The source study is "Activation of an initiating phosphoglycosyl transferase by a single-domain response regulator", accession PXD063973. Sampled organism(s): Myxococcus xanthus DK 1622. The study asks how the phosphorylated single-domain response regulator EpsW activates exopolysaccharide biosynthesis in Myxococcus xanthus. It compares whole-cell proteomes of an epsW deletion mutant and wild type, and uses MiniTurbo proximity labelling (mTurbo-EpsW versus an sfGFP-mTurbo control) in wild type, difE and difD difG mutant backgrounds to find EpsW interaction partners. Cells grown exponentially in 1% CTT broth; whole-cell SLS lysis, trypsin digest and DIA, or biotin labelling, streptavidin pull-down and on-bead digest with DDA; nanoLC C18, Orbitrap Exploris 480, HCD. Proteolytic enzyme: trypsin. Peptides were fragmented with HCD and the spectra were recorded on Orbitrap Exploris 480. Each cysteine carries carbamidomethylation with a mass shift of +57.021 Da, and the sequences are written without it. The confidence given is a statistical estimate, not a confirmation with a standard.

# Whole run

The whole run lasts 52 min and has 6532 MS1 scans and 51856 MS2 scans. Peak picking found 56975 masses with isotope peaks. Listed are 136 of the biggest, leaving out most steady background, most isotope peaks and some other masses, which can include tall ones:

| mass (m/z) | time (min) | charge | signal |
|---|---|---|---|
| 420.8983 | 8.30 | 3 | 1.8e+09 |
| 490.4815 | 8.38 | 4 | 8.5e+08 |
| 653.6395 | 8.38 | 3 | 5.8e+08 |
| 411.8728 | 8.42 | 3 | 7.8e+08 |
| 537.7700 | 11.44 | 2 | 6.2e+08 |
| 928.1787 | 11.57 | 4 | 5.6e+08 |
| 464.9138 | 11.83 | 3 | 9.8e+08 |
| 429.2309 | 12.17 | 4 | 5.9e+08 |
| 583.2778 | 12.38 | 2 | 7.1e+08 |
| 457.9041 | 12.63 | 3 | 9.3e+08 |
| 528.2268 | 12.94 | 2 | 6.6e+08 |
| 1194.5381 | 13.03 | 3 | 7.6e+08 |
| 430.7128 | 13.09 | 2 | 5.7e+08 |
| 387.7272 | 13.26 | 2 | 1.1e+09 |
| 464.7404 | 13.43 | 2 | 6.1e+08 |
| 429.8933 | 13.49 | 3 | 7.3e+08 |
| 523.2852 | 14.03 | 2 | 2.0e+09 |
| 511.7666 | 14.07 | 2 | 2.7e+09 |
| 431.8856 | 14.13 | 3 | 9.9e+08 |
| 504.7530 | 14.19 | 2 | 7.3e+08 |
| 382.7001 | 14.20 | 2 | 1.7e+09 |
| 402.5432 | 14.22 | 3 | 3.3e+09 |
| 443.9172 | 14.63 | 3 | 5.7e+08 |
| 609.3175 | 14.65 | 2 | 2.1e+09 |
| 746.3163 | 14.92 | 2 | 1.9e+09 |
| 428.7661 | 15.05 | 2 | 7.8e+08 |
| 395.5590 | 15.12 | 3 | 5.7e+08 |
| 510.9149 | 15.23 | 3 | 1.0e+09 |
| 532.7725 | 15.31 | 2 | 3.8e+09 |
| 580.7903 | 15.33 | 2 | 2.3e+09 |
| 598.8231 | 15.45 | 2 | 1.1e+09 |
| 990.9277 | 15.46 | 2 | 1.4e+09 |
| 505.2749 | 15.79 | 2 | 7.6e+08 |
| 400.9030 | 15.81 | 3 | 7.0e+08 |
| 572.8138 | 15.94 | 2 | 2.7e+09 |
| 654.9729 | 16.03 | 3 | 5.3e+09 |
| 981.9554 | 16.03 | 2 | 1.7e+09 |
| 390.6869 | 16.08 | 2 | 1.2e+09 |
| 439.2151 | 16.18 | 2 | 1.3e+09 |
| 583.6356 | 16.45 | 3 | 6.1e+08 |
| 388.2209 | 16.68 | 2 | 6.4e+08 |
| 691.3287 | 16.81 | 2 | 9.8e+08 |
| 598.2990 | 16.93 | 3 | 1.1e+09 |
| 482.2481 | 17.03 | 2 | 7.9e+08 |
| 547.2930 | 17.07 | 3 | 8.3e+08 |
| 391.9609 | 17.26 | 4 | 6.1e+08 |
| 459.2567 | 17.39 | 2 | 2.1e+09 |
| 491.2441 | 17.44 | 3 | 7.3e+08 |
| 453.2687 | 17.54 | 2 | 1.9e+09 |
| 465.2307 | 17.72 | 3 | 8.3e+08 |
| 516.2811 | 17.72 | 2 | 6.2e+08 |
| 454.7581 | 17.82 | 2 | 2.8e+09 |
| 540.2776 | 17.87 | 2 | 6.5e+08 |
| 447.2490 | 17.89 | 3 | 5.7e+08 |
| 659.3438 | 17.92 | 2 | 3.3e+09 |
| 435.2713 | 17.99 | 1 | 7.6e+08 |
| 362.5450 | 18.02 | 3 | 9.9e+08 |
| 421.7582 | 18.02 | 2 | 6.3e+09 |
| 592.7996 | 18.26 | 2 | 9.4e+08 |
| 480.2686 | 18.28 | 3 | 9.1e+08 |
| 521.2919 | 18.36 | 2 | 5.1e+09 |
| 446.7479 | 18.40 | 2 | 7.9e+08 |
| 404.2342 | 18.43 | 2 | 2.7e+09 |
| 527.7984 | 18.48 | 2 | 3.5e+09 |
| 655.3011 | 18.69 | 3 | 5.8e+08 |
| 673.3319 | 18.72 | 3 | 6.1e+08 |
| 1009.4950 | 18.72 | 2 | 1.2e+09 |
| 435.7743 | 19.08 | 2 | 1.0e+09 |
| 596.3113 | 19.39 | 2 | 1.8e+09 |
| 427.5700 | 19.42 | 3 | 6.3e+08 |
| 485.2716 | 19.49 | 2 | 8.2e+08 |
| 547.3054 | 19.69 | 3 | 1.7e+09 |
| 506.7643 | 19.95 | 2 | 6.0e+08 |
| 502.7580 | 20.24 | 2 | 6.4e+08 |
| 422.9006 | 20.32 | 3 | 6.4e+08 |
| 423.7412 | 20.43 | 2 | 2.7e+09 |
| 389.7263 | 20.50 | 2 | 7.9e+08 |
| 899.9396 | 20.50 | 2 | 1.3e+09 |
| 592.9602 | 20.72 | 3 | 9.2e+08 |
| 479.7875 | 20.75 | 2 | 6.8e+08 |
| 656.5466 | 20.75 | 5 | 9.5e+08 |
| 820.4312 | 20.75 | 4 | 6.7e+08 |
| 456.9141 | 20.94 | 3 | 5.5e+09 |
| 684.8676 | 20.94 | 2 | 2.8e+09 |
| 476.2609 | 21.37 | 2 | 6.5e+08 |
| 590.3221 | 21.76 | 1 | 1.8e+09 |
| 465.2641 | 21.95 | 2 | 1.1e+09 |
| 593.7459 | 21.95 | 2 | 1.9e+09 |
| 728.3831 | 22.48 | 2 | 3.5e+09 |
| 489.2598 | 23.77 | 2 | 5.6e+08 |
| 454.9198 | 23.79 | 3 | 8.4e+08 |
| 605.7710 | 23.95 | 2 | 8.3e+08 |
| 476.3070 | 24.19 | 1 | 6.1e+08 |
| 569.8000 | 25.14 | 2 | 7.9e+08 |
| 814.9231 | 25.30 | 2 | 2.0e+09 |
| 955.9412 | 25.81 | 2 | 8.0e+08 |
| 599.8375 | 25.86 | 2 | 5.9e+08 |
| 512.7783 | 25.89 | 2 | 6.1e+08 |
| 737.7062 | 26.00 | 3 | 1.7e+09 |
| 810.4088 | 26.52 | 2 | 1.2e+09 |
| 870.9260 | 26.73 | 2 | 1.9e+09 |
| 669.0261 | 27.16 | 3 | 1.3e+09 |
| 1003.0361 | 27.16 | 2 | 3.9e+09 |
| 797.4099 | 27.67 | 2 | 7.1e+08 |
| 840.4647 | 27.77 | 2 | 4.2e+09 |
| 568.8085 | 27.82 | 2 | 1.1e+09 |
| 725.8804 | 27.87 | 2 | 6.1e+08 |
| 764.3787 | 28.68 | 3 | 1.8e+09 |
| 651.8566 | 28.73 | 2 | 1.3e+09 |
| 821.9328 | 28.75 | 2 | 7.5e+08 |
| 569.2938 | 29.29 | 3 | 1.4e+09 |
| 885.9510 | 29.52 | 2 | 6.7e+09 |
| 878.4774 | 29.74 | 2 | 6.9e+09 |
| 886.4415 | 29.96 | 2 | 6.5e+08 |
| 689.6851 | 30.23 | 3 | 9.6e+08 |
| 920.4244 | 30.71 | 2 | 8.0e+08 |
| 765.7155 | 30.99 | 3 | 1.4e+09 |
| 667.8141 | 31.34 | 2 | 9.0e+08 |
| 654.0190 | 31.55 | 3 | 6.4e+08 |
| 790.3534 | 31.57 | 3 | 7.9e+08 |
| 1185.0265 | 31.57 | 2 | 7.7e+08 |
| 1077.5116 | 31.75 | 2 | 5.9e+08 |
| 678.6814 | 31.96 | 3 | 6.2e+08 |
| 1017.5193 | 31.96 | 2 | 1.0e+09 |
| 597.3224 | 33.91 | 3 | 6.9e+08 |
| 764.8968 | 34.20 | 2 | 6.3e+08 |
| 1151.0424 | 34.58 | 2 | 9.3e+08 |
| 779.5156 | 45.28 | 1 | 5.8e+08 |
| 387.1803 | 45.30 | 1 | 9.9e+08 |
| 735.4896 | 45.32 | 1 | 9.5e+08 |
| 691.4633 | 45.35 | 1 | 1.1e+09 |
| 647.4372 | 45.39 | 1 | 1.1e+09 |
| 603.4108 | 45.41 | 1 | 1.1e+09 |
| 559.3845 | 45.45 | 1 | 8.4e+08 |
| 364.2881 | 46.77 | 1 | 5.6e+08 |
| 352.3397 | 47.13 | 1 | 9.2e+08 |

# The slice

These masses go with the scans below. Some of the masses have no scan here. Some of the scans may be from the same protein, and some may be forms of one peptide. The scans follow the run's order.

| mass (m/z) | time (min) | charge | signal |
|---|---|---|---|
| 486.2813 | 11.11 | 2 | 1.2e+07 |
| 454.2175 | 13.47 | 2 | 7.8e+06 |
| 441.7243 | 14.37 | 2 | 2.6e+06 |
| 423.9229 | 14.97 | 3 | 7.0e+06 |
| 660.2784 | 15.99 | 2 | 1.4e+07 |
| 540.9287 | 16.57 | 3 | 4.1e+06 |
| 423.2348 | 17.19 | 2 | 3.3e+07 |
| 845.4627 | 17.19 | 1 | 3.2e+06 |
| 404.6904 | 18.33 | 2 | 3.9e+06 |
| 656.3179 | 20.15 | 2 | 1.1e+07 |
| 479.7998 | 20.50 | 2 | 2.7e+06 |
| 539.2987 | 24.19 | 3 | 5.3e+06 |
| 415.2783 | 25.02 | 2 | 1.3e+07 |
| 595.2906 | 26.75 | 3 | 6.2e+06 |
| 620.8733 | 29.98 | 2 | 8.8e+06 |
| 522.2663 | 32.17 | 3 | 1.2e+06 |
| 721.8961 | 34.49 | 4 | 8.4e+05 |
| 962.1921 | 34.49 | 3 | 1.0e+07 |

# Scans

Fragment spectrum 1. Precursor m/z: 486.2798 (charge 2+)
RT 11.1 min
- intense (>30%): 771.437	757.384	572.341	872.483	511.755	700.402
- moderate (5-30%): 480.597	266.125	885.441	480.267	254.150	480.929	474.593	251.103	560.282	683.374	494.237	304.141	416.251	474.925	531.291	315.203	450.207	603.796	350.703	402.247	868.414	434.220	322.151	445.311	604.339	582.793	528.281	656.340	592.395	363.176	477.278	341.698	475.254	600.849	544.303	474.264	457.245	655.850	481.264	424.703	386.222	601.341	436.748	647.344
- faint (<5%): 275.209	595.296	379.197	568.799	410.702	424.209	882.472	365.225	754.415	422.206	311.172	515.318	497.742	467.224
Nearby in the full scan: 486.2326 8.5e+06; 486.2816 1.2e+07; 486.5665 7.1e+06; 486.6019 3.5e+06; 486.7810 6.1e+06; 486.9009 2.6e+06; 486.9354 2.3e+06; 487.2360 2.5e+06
Ion assignments: 315.203: y3+ +APK | 416.251: y4+ +T | 515.318: y5+ +V | 572.341: y6+ +G | 700.402: y7+ +Q | 350.703: y7++ | 771.437: y8+ +A | 386.222: y8++ | 872.483: y9+ +T | 436.748: y9++ | 457.245: b5+ | 683.374: y7-NH3+ | 341.698: y7-H2O++ | 754.415: y8-NH3+ | 254.150: b3-H2O+ | 477.278: precursor-H2O++
Call: VTAQGVTAPK
Reliability: confident, 99%
Also possible: none close
Protein: DUF2169 domain-containing protein (MXAN_7132, Q1CWH8)
Another precursor seems to contribute: SYSPHQPEEINR (3+), giving 251.103: b2+ | 402.247: y3+ | 531.291: y4+ | 757.384: y6+ | 885.441: y7+

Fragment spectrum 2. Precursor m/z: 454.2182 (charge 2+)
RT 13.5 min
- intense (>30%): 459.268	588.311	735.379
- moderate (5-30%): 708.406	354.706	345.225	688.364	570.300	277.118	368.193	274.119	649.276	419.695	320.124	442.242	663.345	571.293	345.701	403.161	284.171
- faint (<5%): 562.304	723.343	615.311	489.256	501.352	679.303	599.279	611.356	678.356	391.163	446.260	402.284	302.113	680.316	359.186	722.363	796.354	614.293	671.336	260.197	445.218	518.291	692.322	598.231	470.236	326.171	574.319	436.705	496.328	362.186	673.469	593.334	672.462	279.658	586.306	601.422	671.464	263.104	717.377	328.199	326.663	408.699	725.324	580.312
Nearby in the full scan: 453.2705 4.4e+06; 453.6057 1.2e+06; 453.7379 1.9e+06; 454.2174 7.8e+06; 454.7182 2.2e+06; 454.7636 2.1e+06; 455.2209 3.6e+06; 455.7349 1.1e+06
Ion assignments: 345.225: y3+ +VAR | 459.268: y4+ +N | 588.311: y5+ +E | 735.379: y6+ +F | 368.193: y6++ | 320.124: b3+ +GDF | 328.199: y3-NH3+ | 442.242: y4-NH3+ | 570.300: y5-H2O+ | 359.186: y6-H2O++ | 302.113: b3-H2O+ | 263.104: internal DF | 277.118: internal FE | 391.163: internal FEN
Call: GDFENVAR
Reliability: confident, 98%
Also possible: none close
Protein: DEAD/DEAH box helicase (MXAN_4864, Q1D2V0)

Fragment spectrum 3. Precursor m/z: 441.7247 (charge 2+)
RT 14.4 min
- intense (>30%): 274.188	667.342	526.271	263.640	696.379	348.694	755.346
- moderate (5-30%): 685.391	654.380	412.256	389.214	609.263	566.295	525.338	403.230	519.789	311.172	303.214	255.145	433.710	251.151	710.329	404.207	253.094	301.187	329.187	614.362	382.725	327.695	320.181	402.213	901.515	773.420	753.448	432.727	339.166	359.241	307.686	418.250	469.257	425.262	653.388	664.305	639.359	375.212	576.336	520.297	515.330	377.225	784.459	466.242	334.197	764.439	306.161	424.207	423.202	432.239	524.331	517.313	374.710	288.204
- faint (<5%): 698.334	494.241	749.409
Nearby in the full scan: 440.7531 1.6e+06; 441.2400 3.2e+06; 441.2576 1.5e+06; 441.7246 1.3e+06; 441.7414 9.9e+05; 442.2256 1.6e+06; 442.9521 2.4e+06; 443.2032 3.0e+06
Ion assignments: 274.188: y2+ +VR | 389.214: y3+ +D | 526.271: y4+ +H | 263.640: y4++ | 639.359: y5+ +L | 320.181: y5++ | 696.379: y6+ +G | 348.694: y6++ | 494.241: b5+ | 609.263: b6+ +D | 404.207: y7-H2O++ | 339.166: b4-H2O+ | 466.242: a5+ | 423.202: internal GLHD
Call: GEGLHDVR
Reliability: confident, 98%
Also possible: none close
Protein: DUF2169 domain-containing protein (MXAN_7132, Q1CWH8)

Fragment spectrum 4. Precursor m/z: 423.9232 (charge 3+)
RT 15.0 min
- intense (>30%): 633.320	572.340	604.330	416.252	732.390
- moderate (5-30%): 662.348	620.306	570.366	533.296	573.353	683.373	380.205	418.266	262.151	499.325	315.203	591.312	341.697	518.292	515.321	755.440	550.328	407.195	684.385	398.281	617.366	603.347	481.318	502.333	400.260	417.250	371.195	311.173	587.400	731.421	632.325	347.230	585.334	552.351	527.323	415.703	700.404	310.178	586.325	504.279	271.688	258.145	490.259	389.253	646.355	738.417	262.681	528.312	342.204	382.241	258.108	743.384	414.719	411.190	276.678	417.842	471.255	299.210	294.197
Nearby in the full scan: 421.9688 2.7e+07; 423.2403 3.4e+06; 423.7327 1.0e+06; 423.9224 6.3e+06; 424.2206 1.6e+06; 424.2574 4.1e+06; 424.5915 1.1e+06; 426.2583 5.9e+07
Against scan 1, this peptide measures about 298.20 Da heavier. The peaks in common include scan 1's y3+, y4+, y5+, y6+ and y7+. Shifted by that mass: that scan's b5+ to 755.440 (b8+ here).
Ion assignments: 315.203: y3+ +APK | 416.252: y4+ +T | 515.321: y5+ +V | 572.340: y6+ +G | 700.404: y7+ +Q | 550.328: y11++ | 299.210: b3+ +GLK | 398.281: b4+ +V | 499.325: b5+ +T | 570.366: b6+ +A | 755.440: b8+ +QG | 683.373: y7-NH3+ | 341.697: y7-H2O++ | 481.318: b5-H2O+ | 552.351: b6-H2O+ | 276.678: b6-H2O++ | 738.417: b8-NH3+ | 258.145: internal GVT | 400.260: internal KVTA
Call: GLKVTAQGVTAPK
Reliability: confident, 99%
Also possible: none close
Protein: DUF2169 domain-containing protein (MXAN_7132, Q1CWH8)

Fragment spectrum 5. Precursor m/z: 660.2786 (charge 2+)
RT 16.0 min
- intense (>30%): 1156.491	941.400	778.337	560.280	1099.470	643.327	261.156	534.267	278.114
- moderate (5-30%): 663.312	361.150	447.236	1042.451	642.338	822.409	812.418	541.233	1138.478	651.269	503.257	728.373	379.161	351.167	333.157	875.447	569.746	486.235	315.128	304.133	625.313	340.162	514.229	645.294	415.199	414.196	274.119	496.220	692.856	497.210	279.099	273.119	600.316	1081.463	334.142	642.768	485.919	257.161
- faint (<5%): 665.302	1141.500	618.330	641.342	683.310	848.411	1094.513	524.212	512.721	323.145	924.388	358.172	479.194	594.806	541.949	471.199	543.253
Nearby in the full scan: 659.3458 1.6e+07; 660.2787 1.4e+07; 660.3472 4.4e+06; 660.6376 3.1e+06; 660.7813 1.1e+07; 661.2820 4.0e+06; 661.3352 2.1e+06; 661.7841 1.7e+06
Ion assignments: 261.156: y2+ +NK | 447.236: y3+ +W | 534.267: y4+ +S | 663.312: y5+ +E | 778.337: y6+ +D | 941.400: y7+ +Y | 471.199: y7++ | 1042.451: y8+ +T | 1099.470: y9+ +G | 1156.491: y10+ +G | 278.114: b3+ +YGG | 379.161: b4+ +T | 645.294: y5-H2O+ | 512.721: y8-H2O++ | 1081.463: y9-H2O+ | 541.233: y9-H2O++ | 1138.478: y10-H2O+ | 569.746: y10-H2O++ | 361.150: b4-H2O+ | 524.212: b5-H2O+ | 351.167: a4+ | 651.269: precursor-H2O++ | 274.119: internal SW | 279.099: internal YD
Call: YGGTYDESWNK
Reliability: confident, 99%
Also possible: none close
Protein: DUF2169 domain-containing protein (MXAN_7132, Q1CWH8)

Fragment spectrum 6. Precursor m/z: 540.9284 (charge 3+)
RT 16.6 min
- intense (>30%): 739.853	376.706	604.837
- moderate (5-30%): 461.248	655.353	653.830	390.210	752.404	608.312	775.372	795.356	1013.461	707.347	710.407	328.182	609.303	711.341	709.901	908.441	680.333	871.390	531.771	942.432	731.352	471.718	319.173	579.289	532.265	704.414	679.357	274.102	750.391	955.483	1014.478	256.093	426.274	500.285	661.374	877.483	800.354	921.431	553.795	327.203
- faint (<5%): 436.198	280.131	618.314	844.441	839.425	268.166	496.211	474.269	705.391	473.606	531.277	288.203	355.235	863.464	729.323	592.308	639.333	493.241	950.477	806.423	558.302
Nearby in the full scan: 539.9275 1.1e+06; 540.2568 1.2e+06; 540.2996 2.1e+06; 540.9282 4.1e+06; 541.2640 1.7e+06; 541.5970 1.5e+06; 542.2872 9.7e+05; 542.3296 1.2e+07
Ion assignments: 319.173: y3+ +SGR | 390.210: y4+ +A | 461.248: y5+ +A | 608.312: y6+ +F | 679.357: y7+ +A | 750.391: y8+ +A | 950.477: y10+ +AE | 553.795: y11++ +R | 618.314: y12++ +E | 653.830: y13++ +A | 711.341: y14++ +D | 739.853: y15++ +G | 775.372: y16++ +A | 871.390: b9+ | 436.198: b9++ | 942.432: b10+ +A | 471.718: b10++ | 1013.461: b11+ +A | 609.303: y12-H2O++ | 731.352: y15-NH3++
Call: AAGDAERAEAAFAASGR
Reliability: confident, 99%
Also possible: none close
Protein: DEAD/DEAH box helicase (MXAN_4864, Q1D2V0)

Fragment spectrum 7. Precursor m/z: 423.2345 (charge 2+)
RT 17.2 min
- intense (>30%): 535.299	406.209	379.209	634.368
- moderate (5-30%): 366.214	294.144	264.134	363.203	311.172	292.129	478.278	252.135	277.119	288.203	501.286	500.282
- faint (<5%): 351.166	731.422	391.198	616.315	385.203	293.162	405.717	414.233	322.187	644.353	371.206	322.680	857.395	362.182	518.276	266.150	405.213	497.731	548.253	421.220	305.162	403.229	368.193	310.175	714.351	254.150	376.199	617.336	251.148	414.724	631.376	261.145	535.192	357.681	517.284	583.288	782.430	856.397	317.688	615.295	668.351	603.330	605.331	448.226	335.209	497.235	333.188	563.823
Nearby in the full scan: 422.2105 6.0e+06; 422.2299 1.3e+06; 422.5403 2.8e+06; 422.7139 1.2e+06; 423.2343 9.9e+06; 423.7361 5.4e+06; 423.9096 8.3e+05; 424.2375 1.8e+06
Ion assignments: 322.187: y2+ +FR | 379.209: y3+ +G | 478.278: y4+ +V | 535.299: y5+ +G | 634.368: y6+ +V | 317.688: y6++ | 731.422: y7+ +P | 366.214: y7++ | 311.172: b3+ +NPV | 368.193: b4+ +G | 305.162: y2-NH3+ | 362.182: y3-NH3+ | 518.276: y5-NH3+ | 617.336: y6-NH3+ | 293.162: b3-H2O+ | 294.144: b3-NH3+ | 351.166: b4-NH3+ | 414.233: precursor-H2O++ | 414.724: precursor-NH3++ | 254.150: internal PVG
Call: NPVGVGFR
Reliability: confident, 99%
Also possible: none close
Protein: DUF2169 domain-containing protein (MXAN_7132, Q1CWH8)

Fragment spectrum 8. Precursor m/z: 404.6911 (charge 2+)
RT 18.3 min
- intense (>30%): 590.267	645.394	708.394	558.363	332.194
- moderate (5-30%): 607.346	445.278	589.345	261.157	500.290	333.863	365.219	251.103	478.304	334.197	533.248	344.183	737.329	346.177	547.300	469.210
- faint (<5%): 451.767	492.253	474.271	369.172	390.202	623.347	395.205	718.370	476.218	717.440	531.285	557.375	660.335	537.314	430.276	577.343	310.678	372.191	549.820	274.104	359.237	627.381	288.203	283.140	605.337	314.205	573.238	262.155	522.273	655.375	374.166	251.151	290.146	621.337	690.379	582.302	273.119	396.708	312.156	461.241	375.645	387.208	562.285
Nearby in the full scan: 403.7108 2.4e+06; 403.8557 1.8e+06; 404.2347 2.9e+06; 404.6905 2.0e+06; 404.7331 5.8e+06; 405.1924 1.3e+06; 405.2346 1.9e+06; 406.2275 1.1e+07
Ion assignments: 290.146: y2+ +DR | 533.248: y4+ +GW | 590.267: y5+ +G | 737.329: y6+ +F | 369.172: y6++ | 273.119: y2-NH3+ | 573.238: y5-NH3+
Call: AFGGWDR
Reliability: confident, 99%
Also possible: none close
Protein: DUF2169 domain-containing protein (MXAN_7132, Q1CWH8)
Another precursor seems to contribute: YSLLAGGK (2+), giving 251.103: b2+ | 261.157: y3+ | 332.194: y4+ | 445.278: y5+ | 558.363: y6+ | 645.394: y7+

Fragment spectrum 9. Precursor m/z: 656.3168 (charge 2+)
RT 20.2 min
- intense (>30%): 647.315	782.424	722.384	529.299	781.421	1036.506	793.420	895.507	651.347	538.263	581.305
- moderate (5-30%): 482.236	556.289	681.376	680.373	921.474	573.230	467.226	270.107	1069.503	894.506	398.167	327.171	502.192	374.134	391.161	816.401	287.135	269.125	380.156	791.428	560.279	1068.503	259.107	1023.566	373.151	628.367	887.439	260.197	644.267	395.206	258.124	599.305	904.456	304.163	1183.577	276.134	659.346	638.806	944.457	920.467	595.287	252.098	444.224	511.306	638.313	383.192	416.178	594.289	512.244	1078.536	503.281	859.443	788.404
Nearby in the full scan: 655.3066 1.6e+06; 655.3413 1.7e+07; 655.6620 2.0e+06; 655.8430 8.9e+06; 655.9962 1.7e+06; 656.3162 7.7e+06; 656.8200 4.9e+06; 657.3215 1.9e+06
Ion assignments: 304.163: y2+ +ER | 467.226: y3+ +Y | 538.263: y4+ +A | 651.347: y5+ +L | 722.384: y6+ +A | 793.420: y7+ +A | 921.474: y8+ +Q | 1036.506: y9+ +D | 1183.577: y10+ +F | 276.134: b2+ +QF | 391.161: b3+ +D | 287.135: y2-NH3+ | 904.456: y8-NH3+ | 258.124: b2-H2O+ | 259.107: b2-NH3+ | 373.151: b3-H2O+ | 374.134: b3-NH3+ | 502.192: b4-NH3+ | 573.230: b5-NH3+ | 644.267: b6-NH3+ | 647.315: precursor-H2O++
Call: QFDQAALAYER
Reliability: confident, 99%
Also possible: none close
Protein: DEAD/DEAH box helicase (MXAN_4864, Q1D2V0)
Another precursor seems to contribute: SRPSGAPYAGTEYVPGDLK (3+), giving 260.197: y2+ | 529.299: y5+ | 628.367: y6+ | 791.428: y7+ | 816.401: b8+ | 887.439: b9+ | 920.467: y8+ | 944.457: b10+ | 1078.536: y10+

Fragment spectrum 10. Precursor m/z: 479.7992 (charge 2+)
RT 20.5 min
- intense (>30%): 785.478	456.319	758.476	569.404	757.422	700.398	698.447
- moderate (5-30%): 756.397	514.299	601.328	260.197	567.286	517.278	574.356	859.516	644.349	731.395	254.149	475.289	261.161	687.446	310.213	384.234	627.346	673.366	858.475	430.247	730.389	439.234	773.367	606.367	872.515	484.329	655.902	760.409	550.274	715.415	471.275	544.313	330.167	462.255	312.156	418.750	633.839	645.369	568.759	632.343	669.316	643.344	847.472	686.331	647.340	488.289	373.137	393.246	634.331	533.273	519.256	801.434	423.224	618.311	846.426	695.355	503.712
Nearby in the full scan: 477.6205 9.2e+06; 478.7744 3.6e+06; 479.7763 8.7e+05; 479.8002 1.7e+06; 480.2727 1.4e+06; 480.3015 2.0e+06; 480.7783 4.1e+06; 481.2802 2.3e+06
Ion assignments: 475.289: y5+ | 574.356: y6+ +V | 687.446: y7+ +L | 758.476: y8+ +A | 859.516: y9+ +T | 254.149: b3-H2O+
Call: VTALVGAISK
Reliability: fairly confident, 90%
Also possible: none close
Protein: Uncharacterized protein (MXAN_7052, Q1CWQ8)

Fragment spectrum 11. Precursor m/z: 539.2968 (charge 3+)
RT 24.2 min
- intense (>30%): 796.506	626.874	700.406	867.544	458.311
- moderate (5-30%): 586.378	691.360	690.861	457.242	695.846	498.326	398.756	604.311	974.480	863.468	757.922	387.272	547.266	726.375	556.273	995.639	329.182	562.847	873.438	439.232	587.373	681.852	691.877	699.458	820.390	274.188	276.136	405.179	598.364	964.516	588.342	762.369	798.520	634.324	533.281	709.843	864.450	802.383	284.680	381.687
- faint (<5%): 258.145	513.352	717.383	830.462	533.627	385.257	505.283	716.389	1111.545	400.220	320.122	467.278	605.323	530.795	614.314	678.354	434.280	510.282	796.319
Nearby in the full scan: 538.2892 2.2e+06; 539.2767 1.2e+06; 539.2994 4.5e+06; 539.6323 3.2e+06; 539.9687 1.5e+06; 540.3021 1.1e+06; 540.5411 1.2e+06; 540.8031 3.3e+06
Ion assignments: 274.188: y2+ +VR | 387.272: y3+ +I | 458.311: y4+ +A | 699.458: y6+ +LQ | 796.506: y7+ +P | 398.756: y7++ | 867.544: y8+ +A | 434.280: y8++ | 995.639: y9+ +K | 498.326: y9++ | 562.847: y10++ +E | 598.364: y11++ +A | 626.874: y12++ +G | 700.406: y13++ +F | 467.278: y13+++ | 757.922: y14++ +D | 820.390: b8+ | 802.383: b8-H2O+ | 533.627: precursor-NH3+++ | 258.145: internal EK | 276.136: internal FGA | 329.182: internal AEK | 400.220: internal AEKA | 405.179: internal FGAE
Call: TDFGAEKAPLQAIVR
Reliability: confident, 99%
Also possible: none close
Protein: DEAD/DEAH box helicase (MXAN_4864, Q1D2V0)

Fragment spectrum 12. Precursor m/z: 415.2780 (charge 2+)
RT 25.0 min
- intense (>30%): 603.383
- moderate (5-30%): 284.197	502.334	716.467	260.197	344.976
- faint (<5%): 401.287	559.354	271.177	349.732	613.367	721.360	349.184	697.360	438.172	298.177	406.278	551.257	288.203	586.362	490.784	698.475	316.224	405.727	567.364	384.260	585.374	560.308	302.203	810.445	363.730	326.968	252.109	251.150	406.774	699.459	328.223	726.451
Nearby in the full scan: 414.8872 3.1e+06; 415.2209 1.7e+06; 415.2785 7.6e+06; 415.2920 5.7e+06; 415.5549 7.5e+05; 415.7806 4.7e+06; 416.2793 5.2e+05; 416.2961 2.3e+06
Ion assignments: 288.203: y2+ +LR | 401.287: y3+ +L | 502.334: y4+ +T | 603.383: y5+ +T | 716.467: y6+ +I | 328.223: b3+ +LIT | 271.177: y2-NH3+ | 384.260: y3-NH3+ | 585.374: y5-H2O+ | 586.362: y5-NH3+ | 349.732: y6-H2O++ | 406.278: precursor-H2O++
Call: LITTLLR
Reliability: confident, 99%
Also possible: none close
Protein: DEAD/DEAH box helicase (MXAN_4864, Q1D2V0)

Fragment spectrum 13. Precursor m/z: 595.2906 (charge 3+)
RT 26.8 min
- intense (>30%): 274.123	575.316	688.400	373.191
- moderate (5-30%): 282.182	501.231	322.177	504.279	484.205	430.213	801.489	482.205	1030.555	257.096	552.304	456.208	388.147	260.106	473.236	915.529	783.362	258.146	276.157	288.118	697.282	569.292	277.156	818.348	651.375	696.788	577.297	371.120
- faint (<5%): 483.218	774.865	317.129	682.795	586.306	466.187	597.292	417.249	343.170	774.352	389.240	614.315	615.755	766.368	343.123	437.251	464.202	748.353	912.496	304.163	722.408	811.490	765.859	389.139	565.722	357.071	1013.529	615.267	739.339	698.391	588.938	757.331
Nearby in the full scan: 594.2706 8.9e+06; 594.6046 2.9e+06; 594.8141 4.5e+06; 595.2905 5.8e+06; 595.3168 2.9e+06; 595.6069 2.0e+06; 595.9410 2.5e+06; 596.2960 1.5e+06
Ion assignments: no ion series assigned
Call: no reliable match
A peptide near this m/z would explain some peaks: SADNLIASLER (2+), giving 304.163: y2+ | 388.147: b4+ | 417.249: y3+ | 501.231: b5+ | 504.279: y4+ | 575.316: y5+ | 614.315: b6+ | 688.400: y6+ | 915.529: y8+ | 1030.555: y9+

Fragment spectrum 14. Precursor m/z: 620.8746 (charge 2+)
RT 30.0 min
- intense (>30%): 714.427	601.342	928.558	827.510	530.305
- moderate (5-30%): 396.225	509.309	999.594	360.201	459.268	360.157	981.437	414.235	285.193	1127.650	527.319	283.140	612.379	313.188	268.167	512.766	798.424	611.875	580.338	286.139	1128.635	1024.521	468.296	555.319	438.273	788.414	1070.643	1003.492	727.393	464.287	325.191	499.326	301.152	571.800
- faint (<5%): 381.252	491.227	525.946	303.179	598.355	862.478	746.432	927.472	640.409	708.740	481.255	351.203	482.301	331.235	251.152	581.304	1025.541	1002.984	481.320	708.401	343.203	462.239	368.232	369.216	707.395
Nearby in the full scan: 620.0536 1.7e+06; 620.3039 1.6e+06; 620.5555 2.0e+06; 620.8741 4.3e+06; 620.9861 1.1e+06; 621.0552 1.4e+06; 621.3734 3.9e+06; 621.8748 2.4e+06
Ion assignments: 303.179: y2+ +QR | 360.201: y3+ +G | 459.268: y4+ +V | 530.305: y5+ +A | 601.342: y6+ +A | 714.427: y7+ +L | 827.510: y8+ +L | 928.558: y9+ +T | 999.594: y10+ +A | 1070.643: y11+ +A | 1127.650: y12+ +G | 313.188: b4+ | 414.235: b5+ +T | 527.319: b6+ +L | 640.409: b7+ +L | 396.225: b5-H2O+ | 509.309: b6-H2O+ | 285.193: a4+ | 499.326: a6+ | 611.875: precursor-H2O++ | 301.152: internal GAAT | 612.379: precursor-H2O++ M+1
Call: LGAATLLAAVGQR
Reliability: confident, 99%
Also possible: none close
Protein: DEAD/DEAH box helicase (MXAN_4864, Q1D2V0)

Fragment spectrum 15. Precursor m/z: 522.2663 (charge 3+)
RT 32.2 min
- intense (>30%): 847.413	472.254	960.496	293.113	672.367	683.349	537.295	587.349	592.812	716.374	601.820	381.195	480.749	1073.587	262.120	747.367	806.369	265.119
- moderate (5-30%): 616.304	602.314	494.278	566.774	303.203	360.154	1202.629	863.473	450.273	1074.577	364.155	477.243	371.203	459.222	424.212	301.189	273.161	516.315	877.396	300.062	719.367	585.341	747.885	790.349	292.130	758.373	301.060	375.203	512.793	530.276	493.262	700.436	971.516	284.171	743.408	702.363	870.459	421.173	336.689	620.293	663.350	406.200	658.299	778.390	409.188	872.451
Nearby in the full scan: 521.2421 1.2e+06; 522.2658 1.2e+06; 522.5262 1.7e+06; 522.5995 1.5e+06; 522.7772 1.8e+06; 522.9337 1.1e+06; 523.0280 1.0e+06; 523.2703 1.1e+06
Ion assignments: 303.203: y3+ +VGK | 450.273: y4+ +F | 716.374: y6+ +EH | 847.413: y7+ +M | 424.212: y7++ | 960.496: y8+ +L | 480.749: y8++ | 1073.587: y9+ +L | 537.295: y9++ | 1202.629: y10+ +E | 601.820: y10++ | 683.349: y11++ +Y | 747.367: y13++ +GA | 592.812: y10-H2O++ | 292.130: internal GAY | 406.200: internal YEL | 421.173: internal GAYE
Call: AGAYELLMEHFVGK
Reliability: confident, 99%
Also possible: none close
Protein: DEAD/DEAH box helicase (MXAN_4864, Q1D2V0)
Another precursor seems to contribute: VPFDVEAMKVDLASITSHK (4+), giving 284.171: y2+ | 371.203: y3+ | 459.222: b4+ | 472.254: y4+ | 672.367: y6+ | 743.408: y7+ | 758.373: b7+ | 971.516: y9+

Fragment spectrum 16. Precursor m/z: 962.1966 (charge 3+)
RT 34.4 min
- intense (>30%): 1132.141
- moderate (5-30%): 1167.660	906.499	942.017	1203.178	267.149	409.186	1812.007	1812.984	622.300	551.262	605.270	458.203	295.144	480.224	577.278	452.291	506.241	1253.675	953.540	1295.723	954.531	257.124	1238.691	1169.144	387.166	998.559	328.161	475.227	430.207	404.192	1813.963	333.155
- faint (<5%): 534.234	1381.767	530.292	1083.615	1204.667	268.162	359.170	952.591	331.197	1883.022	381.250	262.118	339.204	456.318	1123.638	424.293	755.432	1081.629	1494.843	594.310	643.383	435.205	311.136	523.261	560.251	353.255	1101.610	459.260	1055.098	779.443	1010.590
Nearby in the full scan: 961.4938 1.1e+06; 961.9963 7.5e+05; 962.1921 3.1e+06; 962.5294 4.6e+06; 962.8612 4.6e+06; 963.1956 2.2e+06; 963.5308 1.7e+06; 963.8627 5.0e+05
Ion assignments: 331.197: y3+ +SPK | 459.260: y5+ +GA | 530.292: y6+ +A | 643.383: y7+ +I | 952.591: y10+ +PVI | 1081.629: y11+ +E | 1253.675: y13+ +GD | 1381.767: y14+ +K | 1494.843: y15+ +L | 1812.007: y18+ +PGY | 906.499: y18++ | 1883.022: y19+ +A | 942.017: y19++ | 998.559: y20++ +I | 1055.098: y21++ +L | 1083.615: y22++ +G | 1132.141: y23++ +P | 1167.660: y24++ +A | 1203.178: y25++ +A | 1238.691: y26++ +A | 1295.723: y27++ +N | 295.144: b2+ +FF | 409.186: b3+ +N | 480.224: b4+ +A | 551.262: b5+ +A | 622.300: b6+ +A | 1123.638: y23-NH3++ | 534.234: b5-NH3+ | 605.270: b6-NH3+ | 1169.144: b23-H2O++ | 1204.667: b24-H2O++ | 267.149: a2+ | 257.124: internal NAA | 262.118: internal FN | 328.161: internal NAAA | 333.155: internal FNA | 339.204: internal APGL | 381.250: internal PGLI | 404.192: internal FNAA
Call: FFNAAAPGLIAPGYLKGDEPVIIAGASPK
Reliability: fairly confident, 90%
Also possible: none close
Protein: DUF2169 domain-containing protein (MXAN_7132, Q1CWH8)

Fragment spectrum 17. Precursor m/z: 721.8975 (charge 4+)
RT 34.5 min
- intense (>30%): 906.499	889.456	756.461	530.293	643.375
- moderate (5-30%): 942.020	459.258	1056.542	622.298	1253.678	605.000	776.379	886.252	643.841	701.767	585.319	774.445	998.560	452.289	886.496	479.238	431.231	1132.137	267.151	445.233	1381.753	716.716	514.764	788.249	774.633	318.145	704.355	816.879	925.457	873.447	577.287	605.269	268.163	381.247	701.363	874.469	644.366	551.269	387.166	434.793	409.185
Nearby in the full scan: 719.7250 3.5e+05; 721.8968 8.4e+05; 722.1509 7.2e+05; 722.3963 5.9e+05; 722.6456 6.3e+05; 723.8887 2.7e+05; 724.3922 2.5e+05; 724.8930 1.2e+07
The same neutral mass as scan 16, at another charge and at about the same time. Recurring here: scan 16's y6+, y7+, y13+, y14+, y18++, y19++, y20++ and y23++.
Ion assignments: 459.258: y5+ | 530.293: y6+ +A | 643.375: y7+ +I | 756.461: y8+ +I | 1253.678: y13+ | 1381.753: y14+ +K | 906.499: y18++ | 942.020: y19++ +A | 998.560: y20++ +I | 1132.137: y23++ +PGL | 409.185: b3+ +FFN | 551.269: b5+ +AA | 622.298: b6+ +A | 776.379: b8+ +PG | 889.456: b9+ +L | 605.269: b6-NH3+ | 1056.542: b11-NH3+ | 267.151: a2+ | 318.145: internal PGY | 381.247: internal PGLI | 431.231: internal PGYL | 452.289: internal PGLIA
Call: FFNAAAPGLIAPGYLKGDEPVIIAGASPK
Reliability: fairly confident, 90%
Also possible: none close
Protein: DUF2169 domain-containing protein (MXAN_7132, Q1CWH8)

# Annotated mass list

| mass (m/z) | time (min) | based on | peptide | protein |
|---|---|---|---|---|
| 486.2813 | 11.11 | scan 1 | VTAQGVTAPK | DUF2169 domain-containing protein (Q1CWH8) |
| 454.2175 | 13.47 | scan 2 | GDFENVAR | DEAD/DEAH box helicase (Q1D2V0) |
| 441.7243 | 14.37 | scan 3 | GEGLHDVR | DUF2169 domain-containing protein (Q1CWH8) |
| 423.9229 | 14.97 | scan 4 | GLKVTAQGVTAPK | DUF2169 domain-containing protein (Q1CWH8) |
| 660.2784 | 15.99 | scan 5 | YGGTYDESWNK | DUF2169 domain-containing protein (Q1CWH8) |
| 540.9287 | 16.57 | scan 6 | AAGDAERAEAAFAASGR | DEAD/DEAH box helicase (Q1D2V0) |
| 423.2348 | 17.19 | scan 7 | NPVGVGFR | DUF2169 domain-containing protein (Q1CWH8) |
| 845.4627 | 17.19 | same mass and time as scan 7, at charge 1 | NPVGVGFR | DUF2169 domain-containing protein (Q1CWH8) |
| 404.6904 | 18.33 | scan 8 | AFGGWDR | DUF2169 domain-containing protein (Q1CWH8) |
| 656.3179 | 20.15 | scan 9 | QFDQAALAYER | DEAD/DEAH box helicase (Q1D2V0) |
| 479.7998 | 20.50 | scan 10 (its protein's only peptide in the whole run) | VTALVGAISK | Uncharacterized protein (Q1CWQ8) (rests on one peptide) |
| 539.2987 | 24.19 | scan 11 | TDFGAEKAPLQAIVR | DEAD/DEAH box helicase (Q1D2V0) |
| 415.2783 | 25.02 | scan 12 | LITTLLR | DEAD/DEAH box helicase (Q1D2V0) |
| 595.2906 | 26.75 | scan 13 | unknown | - |
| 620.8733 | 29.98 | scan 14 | LGAATLLAAVGQR | DEAD/DEAH box helicase (Q1D2V0) |
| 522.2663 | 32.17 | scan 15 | AGAYELLMEHFVGK | DEAD/DEAH box helicase (Q1D2V0) |
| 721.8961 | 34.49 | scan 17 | FFNAAAPGLIAPGYLKGDEPVIIAGASPK | DUF2169 domain-containing protein (Q1CWH8) |
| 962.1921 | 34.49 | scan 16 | FFNAAAPGLIAPGYLKGDEPVIIAGASPK | DUF2169 domain-containing protein (Q1CWH8) |

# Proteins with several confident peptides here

- Scans 1, 3, 4, 5, 7, 8, 16 and 17: 7 peptides of DUF2169 domain-containing protein (MXAN_7132, Q1CWH8). These scans cover residues 155-161, 173-180, 228-238, 252-280 and 334-354 of its 356 residues.
- Scans 2, 6, 9, 11, 12, 14 and 15: 7 peptides of DEAD/DEAH box helicase (MXAN_4864, Q1D2V0). These scans cover residues 83-97, 118-124, 214-230, 385-406, 413-423 and 461-473 of its 626 residues.